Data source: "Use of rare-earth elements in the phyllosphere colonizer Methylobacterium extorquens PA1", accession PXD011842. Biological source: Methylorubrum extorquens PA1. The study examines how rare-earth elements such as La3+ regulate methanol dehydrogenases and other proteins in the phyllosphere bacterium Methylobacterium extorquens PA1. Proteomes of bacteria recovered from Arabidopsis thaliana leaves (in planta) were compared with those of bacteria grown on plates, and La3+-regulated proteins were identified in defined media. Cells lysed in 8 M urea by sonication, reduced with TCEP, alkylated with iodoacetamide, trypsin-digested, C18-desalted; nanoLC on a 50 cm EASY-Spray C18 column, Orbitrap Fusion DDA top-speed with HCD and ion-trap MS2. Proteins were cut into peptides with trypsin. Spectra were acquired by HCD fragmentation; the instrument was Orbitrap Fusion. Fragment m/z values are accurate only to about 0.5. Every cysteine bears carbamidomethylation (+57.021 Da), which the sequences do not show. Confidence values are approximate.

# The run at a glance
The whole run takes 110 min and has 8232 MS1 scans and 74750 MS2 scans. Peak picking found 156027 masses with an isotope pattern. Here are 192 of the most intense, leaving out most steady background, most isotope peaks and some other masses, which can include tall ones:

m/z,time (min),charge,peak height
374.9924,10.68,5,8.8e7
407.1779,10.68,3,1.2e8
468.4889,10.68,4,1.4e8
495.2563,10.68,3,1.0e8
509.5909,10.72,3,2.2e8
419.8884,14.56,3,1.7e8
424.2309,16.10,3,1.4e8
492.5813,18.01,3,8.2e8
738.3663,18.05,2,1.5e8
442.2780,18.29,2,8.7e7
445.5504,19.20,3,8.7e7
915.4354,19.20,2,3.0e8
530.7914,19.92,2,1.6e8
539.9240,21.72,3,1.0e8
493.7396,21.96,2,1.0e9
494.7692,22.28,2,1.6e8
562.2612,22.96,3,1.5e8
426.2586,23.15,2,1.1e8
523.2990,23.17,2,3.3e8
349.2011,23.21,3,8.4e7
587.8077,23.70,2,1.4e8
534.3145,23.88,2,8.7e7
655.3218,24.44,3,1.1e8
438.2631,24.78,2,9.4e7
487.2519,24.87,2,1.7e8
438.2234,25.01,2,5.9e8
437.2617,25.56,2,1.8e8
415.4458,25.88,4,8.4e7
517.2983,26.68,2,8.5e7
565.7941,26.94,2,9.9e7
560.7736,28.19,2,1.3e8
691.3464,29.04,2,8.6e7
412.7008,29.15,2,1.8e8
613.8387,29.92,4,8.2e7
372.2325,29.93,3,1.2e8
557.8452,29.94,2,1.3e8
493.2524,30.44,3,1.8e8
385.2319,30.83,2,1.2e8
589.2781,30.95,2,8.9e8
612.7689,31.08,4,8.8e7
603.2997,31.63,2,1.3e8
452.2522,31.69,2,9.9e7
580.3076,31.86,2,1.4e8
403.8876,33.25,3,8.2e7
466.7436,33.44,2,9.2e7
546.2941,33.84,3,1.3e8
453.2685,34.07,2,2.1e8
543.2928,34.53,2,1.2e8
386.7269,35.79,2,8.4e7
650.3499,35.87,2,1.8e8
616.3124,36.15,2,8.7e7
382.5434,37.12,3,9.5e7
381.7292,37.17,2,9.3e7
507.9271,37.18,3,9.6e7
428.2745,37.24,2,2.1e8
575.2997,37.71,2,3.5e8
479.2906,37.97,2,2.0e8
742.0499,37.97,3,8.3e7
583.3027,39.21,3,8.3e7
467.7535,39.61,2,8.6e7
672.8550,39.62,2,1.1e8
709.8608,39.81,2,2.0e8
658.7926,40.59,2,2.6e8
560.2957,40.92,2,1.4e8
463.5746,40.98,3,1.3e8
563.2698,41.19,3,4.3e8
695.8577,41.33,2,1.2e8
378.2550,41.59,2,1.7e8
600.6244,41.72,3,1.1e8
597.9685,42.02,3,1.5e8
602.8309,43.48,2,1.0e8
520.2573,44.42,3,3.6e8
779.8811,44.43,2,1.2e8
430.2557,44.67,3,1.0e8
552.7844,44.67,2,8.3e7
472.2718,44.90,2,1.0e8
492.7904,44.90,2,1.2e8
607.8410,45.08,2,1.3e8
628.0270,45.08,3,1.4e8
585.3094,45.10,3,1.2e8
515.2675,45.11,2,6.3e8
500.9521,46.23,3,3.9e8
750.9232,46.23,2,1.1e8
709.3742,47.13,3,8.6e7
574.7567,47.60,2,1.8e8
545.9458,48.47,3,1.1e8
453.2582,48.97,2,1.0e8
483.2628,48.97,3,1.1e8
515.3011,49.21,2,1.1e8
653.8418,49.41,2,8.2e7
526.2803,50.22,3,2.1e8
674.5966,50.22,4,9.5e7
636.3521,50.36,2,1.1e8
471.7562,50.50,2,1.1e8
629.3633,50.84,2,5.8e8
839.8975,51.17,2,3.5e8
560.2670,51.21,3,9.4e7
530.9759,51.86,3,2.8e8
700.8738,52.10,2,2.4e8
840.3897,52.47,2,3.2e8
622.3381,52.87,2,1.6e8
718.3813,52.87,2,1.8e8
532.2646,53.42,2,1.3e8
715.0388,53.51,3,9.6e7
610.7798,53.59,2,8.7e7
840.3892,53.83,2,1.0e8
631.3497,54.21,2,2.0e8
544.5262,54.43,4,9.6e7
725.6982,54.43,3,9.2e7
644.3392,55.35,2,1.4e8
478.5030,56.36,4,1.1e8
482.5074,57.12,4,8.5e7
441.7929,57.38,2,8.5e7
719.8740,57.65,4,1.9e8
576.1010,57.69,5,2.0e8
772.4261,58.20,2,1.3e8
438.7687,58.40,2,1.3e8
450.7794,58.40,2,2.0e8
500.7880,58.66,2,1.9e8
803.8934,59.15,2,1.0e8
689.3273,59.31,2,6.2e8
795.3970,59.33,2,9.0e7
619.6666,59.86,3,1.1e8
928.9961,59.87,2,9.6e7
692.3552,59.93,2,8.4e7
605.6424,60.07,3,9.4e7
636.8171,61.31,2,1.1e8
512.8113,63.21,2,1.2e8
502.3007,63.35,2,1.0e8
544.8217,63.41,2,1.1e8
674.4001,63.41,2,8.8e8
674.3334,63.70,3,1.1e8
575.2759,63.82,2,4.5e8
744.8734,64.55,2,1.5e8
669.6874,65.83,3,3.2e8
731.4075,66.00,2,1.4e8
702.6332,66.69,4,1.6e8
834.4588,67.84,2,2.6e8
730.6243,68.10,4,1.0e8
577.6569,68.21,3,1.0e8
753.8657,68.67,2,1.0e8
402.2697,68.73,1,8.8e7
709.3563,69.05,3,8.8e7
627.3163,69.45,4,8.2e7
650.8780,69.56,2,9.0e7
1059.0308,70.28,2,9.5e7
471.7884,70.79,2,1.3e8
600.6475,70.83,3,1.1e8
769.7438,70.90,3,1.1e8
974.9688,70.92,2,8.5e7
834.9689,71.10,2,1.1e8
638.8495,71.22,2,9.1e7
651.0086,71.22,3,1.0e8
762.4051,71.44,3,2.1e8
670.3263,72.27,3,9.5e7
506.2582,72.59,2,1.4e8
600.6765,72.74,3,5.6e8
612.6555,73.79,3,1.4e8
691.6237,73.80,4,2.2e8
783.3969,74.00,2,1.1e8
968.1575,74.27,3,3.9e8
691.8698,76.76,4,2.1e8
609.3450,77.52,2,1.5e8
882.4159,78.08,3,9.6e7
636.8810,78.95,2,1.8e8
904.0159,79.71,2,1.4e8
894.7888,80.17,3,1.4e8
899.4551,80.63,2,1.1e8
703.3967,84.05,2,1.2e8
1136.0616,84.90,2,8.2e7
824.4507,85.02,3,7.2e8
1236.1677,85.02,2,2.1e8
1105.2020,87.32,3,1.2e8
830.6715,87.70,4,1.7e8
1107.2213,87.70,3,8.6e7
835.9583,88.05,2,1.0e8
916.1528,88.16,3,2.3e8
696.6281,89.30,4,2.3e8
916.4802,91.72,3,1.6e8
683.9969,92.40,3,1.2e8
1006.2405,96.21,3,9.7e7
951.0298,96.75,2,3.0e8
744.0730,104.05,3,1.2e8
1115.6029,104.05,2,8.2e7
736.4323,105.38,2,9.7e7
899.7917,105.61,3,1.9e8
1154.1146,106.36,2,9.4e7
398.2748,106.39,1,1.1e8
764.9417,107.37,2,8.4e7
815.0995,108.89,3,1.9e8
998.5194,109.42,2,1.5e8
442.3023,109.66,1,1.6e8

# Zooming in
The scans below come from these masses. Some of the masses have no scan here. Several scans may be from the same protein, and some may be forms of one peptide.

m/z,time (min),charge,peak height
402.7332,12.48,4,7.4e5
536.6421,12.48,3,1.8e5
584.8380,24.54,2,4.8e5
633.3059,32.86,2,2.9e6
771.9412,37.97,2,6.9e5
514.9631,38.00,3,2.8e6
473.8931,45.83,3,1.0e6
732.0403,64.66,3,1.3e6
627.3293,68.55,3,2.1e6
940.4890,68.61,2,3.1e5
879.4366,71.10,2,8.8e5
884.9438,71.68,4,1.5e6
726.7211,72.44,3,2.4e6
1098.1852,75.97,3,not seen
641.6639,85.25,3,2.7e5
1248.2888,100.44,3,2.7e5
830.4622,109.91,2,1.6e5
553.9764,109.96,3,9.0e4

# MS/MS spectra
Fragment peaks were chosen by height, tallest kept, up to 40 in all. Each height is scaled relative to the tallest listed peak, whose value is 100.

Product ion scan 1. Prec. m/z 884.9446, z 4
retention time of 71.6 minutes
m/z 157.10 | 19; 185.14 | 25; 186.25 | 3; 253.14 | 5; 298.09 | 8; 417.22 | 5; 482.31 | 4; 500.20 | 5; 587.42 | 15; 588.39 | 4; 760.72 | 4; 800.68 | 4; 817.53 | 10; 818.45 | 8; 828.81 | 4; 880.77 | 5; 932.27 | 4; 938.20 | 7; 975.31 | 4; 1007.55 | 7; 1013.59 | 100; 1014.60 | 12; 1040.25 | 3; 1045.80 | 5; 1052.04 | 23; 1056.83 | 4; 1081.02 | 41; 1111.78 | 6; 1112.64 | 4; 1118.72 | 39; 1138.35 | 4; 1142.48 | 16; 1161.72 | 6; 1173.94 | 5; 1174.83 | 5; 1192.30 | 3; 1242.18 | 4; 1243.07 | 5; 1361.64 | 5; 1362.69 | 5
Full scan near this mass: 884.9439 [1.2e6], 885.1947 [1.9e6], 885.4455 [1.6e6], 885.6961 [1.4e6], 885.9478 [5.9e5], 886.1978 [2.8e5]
Peptide matches:
* IALSDPEGSALHAYYSTGTLKAEGSSITEGIGQGR (fairly confident)
Labelled peaks:
157.10	a2 or y1-H2O
185.14	b2
298.09	b3
417.22	y4
482.31	b5-H2O
500.20	b5
587.42	y6
588.39	y6 M+1
817.53	y8
1013.59	y30^3+
1056.83	y21^2+
1081.02	y32^3+
1138.35	y22^2+
1161.72	y12
1242.18	y24^2+
1361.64	y14
1362.69	y14 M+1

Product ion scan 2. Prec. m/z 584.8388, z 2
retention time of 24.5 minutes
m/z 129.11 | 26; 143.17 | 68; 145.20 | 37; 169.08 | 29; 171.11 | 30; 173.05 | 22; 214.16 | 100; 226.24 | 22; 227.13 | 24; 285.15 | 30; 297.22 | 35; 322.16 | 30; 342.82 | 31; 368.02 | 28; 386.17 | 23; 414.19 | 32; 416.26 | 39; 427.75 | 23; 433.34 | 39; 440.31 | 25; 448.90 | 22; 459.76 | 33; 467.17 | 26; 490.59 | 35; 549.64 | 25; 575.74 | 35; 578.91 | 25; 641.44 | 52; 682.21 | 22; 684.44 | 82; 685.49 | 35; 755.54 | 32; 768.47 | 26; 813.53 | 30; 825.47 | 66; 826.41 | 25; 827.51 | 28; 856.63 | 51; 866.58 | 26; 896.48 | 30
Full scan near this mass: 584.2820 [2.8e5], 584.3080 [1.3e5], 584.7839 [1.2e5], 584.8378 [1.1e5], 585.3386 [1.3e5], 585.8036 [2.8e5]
Peptide matches:
* AAAVTAPK(carb)PATK (fairly confident)
Labelled peaks:
129.11	y1-H2O
143.17	b2
214.16	b3
285.15	a4
342.82	y6^2+
386.17	a5
414.19	b5
416.26	y4
467.17	b6-H2O
549.64	y11^2+
575.74	p-H2O^2+
684.44	y6
685.49	y6 M+1
755.54	y7
856.63	y8

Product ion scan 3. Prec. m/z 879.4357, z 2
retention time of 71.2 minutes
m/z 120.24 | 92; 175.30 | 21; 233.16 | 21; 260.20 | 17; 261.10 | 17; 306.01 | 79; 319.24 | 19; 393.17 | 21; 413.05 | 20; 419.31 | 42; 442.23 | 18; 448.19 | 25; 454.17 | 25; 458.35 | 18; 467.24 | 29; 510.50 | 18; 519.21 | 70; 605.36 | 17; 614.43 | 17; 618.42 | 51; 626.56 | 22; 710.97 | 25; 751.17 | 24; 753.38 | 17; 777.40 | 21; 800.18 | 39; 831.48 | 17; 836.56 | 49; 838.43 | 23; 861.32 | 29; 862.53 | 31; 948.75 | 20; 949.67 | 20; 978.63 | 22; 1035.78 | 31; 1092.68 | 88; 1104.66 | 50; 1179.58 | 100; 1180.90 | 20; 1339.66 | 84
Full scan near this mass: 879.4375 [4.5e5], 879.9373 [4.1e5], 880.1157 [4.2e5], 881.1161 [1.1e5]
Peptide matches:
* TGFICSGGFNVVATATR (confident)
Labelled peaks:
120.24	imm F
175.30	y1
306.01	b3
419.31	b4
448.19	y4
519.21	y5
618.42	y6
831.48	y8
978.63	y9
1035.78	y10
1092.68	y11
1179.58	y12
1339.66	y13

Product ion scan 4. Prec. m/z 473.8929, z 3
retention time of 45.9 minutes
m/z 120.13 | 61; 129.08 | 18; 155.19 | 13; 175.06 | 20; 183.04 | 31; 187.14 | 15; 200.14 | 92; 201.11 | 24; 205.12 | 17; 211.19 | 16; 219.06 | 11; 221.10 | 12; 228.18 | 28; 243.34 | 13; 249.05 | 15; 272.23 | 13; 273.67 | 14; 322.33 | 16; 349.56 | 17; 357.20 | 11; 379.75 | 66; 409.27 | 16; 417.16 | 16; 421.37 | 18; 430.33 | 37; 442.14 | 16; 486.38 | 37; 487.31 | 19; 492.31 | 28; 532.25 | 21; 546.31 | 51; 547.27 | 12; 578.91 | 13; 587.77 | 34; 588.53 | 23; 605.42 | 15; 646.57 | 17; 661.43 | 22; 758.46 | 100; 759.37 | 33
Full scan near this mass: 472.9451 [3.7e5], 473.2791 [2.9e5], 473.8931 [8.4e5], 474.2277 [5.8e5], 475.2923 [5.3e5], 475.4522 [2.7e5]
Peptide matches:
* NLEGFTPDHSFR (confident)
Labelled peaks:
120.13	imm F
175.06	y1
200.14	a2
205.12	y3^2+
211.19	b2-NH3
228.18	b2
273.67	y4^2+
322.33	y2
357.20	b3
379.75	y6^2+
409.27	y3
421.37	y7-H2O^2+
430.33	y7^2+
532.25	y9^2+
546.31	y4
547.27	y4 M+1
661.43	y5
758.46	y6

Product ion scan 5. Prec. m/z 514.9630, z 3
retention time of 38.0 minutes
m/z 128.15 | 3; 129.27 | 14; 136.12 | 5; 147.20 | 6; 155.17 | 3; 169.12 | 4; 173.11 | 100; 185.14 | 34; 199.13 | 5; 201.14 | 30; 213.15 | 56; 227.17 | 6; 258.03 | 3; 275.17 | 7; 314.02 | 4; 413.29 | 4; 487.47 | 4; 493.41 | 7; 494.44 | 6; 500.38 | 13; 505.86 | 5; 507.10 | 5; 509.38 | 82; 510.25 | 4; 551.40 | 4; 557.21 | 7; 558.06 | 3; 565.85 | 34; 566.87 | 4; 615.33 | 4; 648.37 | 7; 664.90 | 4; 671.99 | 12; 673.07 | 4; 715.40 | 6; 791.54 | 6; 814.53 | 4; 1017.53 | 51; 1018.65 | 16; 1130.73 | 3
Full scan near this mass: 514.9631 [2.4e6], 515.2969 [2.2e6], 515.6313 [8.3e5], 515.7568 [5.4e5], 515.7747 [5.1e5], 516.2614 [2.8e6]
Peptide matches:
* TVIVIPETQSAEKK (confident)
Labelled peaks:
129.27	y2-H2O^2+ or y1-H2O
147.20	y1
173.11	a2
201.14	b2
275.17	y2
413.29	b4
500.38	y9-H2O^2+
509.38	y9^2+
565.85	y10^2+
615.33	y11^2+
671.99	y12^2+
791.54	y7
1017.53	y9
1018.65	y9 M+1
1130.73	y10

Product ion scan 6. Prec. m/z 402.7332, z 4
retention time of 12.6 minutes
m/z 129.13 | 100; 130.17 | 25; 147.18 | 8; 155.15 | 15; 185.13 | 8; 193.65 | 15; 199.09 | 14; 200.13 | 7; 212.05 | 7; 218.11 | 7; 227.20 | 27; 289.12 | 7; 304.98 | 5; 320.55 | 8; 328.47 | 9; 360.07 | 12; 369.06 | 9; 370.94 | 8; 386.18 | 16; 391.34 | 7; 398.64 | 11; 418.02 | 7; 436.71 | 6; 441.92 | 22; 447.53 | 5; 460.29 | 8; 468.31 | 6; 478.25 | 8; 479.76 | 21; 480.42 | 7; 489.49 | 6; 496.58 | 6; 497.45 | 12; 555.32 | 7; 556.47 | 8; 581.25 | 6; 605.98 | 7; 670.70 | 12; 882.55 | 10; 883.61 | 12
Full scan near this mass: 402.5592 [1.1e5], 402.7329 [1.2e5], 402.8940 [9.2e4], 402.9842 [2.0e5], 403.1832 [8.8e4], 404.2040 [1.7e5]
Peptide matches:
* (carb)-KPEVTKPEAAKPAAK (fairly confident)
Labelled peaks:
129.13	y1-H2O
147.18	y1
193.65	y4^2+
218.11	y2
386.18	y4
441.92	y9^2+
447.53	y13^3+
479.76	y14^3+
556.47	y11^2+
581.25	b5-NH3
605.98	y12^2+
670.70	y13^2+
882.55	y9

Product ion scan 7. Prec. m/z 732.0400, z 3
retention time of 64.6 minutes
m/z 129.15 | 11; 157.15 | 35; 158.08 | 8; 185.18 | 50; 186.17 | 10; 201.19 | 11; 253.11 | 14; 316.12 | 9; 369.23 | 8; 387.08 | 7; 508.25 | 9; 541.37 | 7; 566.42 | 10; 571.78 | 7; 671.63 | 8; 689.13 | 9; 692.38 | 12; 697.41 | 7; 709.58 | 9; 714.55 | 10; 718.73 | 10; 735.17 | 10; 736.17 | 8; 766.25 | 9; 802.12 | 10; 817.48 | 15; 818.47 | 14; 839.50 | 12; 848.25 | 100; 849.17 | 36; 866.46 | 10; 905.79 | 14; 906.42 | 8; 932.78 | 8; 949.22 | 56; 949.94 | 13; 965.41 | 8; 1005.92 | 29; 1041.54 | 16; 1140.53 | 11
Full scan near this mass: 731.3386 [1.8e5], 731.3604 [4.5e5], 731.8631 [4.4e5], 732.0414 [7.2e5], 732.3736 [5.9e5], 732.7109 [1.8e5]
Peptide matches:
* IALSDPEGSALHAYYSTGTLK (fairly confident)
Labelled peaks:
129.15	y1-H2O
157.15	a2
185.18	b2
697.41	y13-H2O^2+
735.17	y14^2+
848.25	y16^2+
905.79	y17^2+
949.22	y18^2+
1005.92	y19^2+
1140.53	y10

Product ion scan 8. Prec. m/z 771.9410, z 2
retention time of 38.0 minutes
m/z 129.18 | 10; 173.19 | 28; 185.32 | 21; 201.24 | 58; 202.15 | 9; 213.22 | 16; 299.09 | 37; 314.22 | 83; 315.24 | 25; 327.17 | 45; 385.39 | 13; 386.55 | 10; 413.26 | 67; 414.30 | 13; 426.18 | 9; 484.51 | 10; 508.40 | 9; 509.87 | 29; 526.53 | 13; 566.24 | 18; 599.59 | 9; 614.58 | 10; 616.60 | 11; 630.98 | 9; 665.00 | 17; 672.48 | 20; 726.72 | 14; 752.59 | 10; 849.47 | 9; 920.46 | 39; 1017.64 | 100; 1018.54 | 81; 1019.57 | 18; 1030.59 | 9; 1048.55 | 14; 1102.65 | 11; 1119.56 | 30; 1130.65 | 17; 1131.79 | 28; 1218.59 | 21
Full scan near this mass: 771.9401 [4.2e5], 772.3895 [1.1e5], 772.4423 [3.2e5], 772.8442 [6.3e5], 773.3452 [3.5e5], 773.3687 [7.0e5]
Same neutral mass as scan 5, at another charge and at about the same time. The peaks in common include that scan's b2, b4, y9 and y10.
Peptide matches:
* TVIVIPETQSAEKK (fairly confident)
Labelled peaks:
129.18	y1-H2O
173.19	a2
201.24	b2
314.22	b3
385.39	a4
413.26	b4
414.30	b4 M+1
508.40	b5-H2O
526.53	b5
752.59	b7
920.46	y8
1017.64	y9
1018.54	y9 M+1
1130.65	y10

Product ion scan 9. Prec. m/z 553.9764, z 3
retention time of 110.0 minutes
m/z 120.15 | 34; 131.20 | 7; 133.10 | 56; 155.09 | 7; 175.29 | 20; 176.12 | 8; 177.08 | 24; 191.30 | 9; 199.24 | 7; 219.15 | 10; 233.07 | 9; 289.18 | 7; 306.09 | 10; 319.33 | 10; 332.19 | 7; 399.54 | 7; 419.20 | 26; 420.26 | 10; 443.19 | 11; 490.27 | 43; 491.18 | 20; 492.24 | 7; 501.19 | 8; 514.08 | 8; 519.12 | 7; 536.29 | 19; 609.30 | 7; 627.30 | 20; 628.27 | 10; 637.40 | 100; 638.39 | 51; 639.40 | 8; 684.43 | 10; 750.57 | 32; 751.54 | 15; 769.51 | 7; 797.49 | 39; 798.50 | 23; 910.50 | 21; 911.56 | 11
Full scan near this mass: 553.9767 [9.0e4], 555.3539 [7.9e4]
Peptide matches:
* IPDTEALGIIFALMR (confident)
Labelled peaks:
120.15	imm F
175.29	y1
289.18	y2-NH3
306.09	y2
319.33	y5^2+
399.54	b8^2+
419.20	y3
420.26	y3 M+1
490.27	y4
609.30	b6-H2O
627.30	b6
628.27	b6 M+1
637.40	y5
638.39	y5 M+1
750.57	y6
751.54	y6 M+1
797.49	b8
798.50	b8 M+1
910.50	b9
911.56	b9 M+1

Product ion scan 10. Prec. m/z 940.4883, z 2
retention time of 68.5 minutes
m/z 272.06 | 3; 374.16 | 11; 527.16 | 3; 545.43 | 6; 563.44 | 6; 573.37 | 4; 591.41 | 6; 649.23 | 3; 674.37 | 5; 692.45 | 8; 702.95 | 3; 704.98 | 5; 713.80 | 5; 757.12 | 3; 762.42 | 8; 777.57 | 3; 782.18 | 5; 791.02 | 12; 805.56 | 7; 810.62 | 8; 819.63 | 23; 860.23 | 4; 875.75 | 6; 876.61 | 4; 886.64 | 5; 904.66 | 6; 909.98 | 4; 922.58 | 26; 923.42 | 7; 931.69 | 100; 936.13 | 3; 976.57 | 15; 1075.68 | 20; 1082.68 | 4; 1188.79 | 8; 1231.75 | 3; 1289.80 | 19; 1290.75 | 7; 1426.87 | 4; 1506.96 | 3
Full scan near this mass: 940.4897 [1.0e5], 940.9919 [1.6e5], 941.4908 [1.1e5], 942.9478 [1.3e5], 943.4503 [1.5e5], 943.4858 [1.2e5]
Peptide matches:
* ELGPGHTIVTILCDGAAR (confident)
Labelled peaks:
374.16	y4
563.44	a6
573.37	b6-H2O
591.41	b6
649.23	y6
674.37	b7-H2O
692.45	b7
704.98	y13-H2O^2+
762.42	y7
777.57	a8
791.02	y15^2+
805.56	b8
810.62	y16-H2O^2+
819.63	y16^2+
886.64	b9-H2O
904.66	b9
931.69	p-H2O^2+
976.57	y9
1075.68	y10
1188.79	y11
1231.75	b12
1289.80	y12
1290.75	y12 M+1
1426.87	y13
1506.96	b14

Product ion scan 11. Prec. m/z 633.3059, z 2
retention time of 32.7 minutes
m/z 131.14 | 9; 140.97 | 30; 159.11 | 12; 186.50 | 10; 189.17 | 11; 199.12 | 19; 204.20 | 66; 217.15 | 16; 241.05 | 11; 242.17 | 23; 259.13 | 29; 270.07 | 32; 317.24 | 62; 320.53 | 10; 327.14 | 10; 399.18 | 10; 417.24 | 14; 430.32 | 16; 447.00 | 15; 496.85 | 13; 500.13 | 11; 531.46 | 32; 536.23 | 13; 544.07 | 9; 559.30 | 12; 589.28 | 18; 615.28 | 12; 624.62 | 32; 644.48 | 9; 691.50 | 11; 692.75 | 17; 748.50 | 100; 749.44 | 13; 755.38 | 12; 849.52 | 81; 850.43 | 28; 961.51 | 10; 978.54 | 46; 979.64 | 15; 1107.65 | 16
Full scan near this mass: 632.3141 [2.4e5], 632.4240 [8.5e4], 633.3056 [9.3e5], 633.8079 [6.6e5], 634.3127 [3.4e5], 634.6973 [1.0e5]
Peptide matches:
* ASEETGCTILGK (confident)
Labelled peaks:
131.14	a2
159.11	b2
204.20	y2
317.24	y3
399.18	b4-H2O
417.24	b4
430.32	y4
531.46	y5
624.62	p-H2O^2+
691.50	y6
748.50	y7
749.44	y7 M+1
849.52	y8
850.43	y8 M+1
961.51	y9-NH3
978.54	y9
979.64	y9 M+1
1107.65	y10

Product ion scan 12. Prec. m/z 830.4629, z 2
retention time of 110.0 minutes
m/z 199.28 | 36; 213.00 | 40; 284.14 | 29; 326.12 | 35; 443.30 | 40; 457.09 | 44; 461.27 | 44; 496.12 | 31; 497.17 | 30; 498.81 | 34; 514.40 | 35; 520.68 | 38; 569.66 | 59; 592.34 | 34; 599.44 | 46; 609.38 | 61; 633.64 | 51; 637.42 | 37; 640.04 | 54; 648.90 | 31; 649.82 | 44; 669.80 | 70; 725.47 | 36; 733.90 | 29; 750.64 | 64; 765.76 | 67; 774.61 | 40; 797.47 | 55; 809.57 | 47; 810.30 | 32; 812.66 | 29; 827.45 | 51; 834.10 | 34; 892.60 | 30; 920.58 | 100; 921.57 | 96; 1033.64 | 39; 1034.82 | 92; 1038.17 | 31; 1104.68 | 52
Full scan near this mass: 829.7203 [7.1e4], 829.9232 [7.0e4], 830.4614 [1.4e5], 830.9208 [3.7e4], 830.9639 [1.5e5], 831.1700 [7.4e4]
Peptide matches:
* IPDTEALGIIFALMR (confident)
Labelled peaks:
326.12	b3
609.38	b6-H2O
637.42	y5
725.47	y13^2+
797.47	b8
920.58	y8
1033.64	y9
1104.68	y10

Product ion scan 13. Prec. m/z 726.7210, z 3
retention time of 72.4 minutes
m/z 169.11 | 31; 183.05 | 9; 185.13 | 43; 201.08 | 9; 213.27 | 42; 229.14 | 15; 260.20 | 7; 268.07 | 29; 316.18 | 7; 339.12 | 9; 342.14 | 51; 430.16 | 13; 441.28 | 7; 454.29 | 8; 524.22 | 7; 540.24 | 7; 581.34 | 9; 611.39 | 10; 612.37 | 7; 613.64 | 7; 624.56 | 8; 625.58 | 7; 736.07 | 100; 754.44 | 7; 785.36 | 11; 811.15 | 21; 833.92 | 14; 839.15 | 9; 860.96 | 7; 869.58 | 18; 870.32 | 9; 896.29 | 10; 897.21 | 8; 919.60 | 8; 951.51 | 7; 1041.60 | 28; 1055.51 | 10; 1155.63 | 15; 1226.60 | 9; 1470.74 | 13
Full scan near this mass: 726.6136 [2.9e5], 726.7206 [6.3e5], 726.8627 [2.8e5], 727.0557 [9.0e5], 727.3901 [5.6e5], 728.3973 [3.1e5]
Peptide matches:
* LVEVPAVPFANPNNYVHAAR (fairly confident)
Labelled peaks:
185.13	a2
213.27	b2
229.14	y2-NH3
342.14	b3
441.28	b4
454.29	y4
524.22	y14^3+
581.34	a6
736.07	y13^2+
785.36	y14^2+
869.58	y16^2+
1041.60	y9
1155.63	y10
1226.60	y11
1470.74	y13

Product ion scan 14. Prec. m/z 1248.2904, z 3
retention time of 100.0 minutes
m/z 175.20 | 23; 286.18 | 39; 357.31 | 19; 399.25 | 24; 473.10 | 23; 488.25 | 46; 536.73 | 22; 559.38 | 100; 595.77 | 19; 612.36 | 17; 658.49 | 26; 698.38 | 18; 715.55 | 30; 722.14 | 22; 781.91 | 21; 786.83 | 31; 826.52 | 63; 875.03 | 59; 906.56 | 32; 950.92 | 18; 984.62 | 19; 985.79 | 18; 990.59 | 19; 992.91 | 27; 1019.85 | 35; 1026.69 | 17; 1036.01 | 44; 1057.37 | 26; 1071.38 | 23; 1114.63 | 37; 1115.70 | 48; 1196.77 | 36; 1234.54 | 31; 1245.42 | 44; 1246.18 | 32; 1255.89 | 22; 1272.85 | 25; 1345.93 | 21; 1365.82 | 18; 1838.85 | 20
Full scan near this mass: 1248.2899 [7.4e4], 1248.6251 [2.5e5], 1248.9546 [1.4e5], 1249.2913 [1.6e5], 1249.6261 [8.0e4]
Peptide matches:
* AHIEATGPEIFAQTGGAVDGFVCAAGTGGTLAGVAEALR (fairly confident)
Labelled peaks:
175.20	y1
488.25	y4
559.38	y5
658.49	y6
698.38	y7-NH3
715.55	y7
786.83	y8
826.52	b17^2+
906.56	b9
1019.85	b10
1026.69	b21-H2O^2+
1114.63	y12
1255.89	b26-H2O^2+ or y14-NH3
1272.85	y14
1365.82	b13

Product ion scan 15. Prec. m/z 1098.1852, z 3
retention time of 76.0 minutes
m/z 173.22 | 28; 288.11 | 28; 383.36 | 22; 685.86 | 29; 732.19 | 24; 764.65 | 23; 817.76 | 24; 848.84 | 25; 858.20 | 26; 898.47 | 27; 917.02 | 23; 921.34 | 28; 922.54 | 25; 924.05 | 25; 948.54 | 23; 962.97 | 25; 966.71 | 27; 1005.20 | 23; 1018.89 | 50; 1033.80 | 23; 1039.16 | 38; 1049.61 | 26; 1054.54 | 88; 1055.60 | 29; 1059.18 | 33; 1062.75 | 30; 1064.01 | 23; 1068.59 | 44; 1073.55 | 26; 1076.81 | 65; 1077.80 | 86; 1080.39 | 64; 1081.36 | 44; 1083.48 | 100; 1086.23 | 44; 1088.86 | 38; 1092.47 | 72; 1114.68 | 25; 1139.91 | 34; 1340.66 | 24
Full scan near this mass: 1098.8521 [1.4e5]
Peptide matches: no reliable match

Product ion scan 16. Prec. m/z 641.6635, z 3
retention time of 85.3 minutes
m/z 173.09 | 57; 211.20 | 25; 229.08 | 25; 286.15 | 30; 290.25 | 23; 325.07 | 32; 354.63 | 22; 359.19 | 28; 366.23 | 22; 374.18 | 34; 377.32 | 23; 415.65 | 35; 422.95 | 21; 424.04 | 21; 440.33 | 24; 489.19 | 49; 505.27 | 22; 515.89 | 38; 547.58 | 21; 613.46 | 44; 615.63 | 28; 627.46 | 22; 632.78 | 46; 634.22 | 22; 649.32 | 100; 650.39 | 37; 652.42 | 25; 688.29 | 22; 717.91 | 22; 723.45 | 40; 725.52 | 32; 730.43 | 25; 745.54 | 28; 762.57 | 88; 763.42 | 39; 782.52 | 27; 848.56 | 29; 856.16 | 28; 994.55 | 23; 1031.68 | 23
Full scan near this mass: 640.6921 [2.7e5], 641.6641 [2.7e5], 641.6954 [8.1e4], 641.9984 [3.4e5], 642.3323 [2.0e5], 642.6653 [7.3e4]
Compared with scan 10, the neutral mass is about 43.01 Da heavier. The peaks in common include scan 10's y4, y6 and y7. Shifted by that mass: scan 10's b6 to 634.22, b8 to 848.56.
Peptide matches:
* (carb)-ELGPGHTIVTILCDGAAR (fairly confident)
Labelled peaks:
173.09	b1
229.08	y2-NH3
286.15	b2
325.07	y6^2+ or b3-H2O
374.18	y4
440.33	b4
489.19	y5
515.89	b10-H2O^2+
634.22	b6
649.32	y6
650.39	y6 M+1
717.91	b13^2+
762.57	y7
763.42	y7 M+1
848.56	b8

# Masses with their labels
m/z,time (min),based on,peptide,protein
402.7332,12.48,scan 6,(carb)-KPEVTKPEAAKPAAK,Serine-type D-alanyl-D-alanine carboxypeptidase (A0A2N9AVX1)
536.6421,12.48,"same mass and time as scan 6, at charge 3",(carb)-KPEVTKPEAAKPAAK,Serine-type D-alanyl-D-alanine carboxypeptidase (A0A2N9AVX1)
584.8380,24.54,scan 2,AAAVTAPK(carb)PATK,Serine-type D-alanyl-D-alanine carboxypeptidase (A0A2N9AVX1)
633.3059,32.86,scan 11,ASEETGCTILGK,Cysteine synthase A (A0AAX3WJ01)
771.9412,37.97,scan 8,TVIVIPETQSAEKK,Cysteine synthase A (A0AAX3WJ01)
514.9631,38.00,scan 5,TVIVIPETQSAEKK,Cysteine synthase A (A0AAX3WJ01)
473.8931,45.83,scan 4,NLEGFTPDHSFR,Cysteine synthase A (A0AAX3WJ01)
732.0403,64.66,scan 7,IALSDPEGSALHAYYSTGTLK,Cysteine synthase A (A0AAX3WJ01)
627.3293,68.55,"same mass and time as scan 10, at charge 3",ELGPGHTIVTILCDGAAR,Cysteine synthase A (A0AAX3WJ01)
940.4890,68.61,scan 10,ELGPGHTIVTILCDGAAR,Cysteine synthase A (A0AAX3WJ01)
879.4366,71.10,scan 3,TGFICSGGFNVVATATR,Serine-type D-alanyl-D-alanine carboxypeptidase (A0A2N9AVX1)
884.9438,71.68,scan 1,IALSDPEGSALHAYYSTGTLKAEGSSITEGIGQGR,Cysteine synthase A (A0AAX3WJ01)
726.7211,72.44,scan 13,LVEVPAVPFANPNNYVHAAR,Cysteine synthase A (A0AAX3WJ01)
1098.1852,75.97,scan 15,unknown,-
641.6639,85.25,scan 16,(carb)-ELGPGHTIVTILCDGAAR,Cysteine synthase A (A0AAX3WJ01)
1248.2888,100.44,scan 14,AHIEATGPEIFAQTGGAVDGFVCAAGTGGTLAGVAEALR,Cysteine synthase A (A0AAX3WJ01)
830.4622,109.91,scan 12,IPDTEALGIIFALMR,Cysteine synthase A (A0AAX3WJ01)
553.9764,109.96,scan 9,IPDTEALGIIFALMR,Cysteine synthase A (A0AAX3WJ01)

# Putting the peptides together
- Scans 1, 4, 5, 7, 8, 9, 10, 11, 12, 13, 14 and 16: 9 peptides of Cysteine synthase A (KEC54_08120, A0AAX3WJ01, Methylorubrum extorquens). These scans cover residues 26-37, 94-107, 117-136, 164-202, 210-244, 248-274 and 297-314 of its 348 residues.
- Scans 2, 3 and 6: 3 peptides of Serine-type D-alanyl-D-alanine carboxypeptidase (TK0001_4910, A0A2N9AVX1, Methylorubrum extorquens). These scans cover residues 217-233, 425-436 and 473-487 of its 501 residues.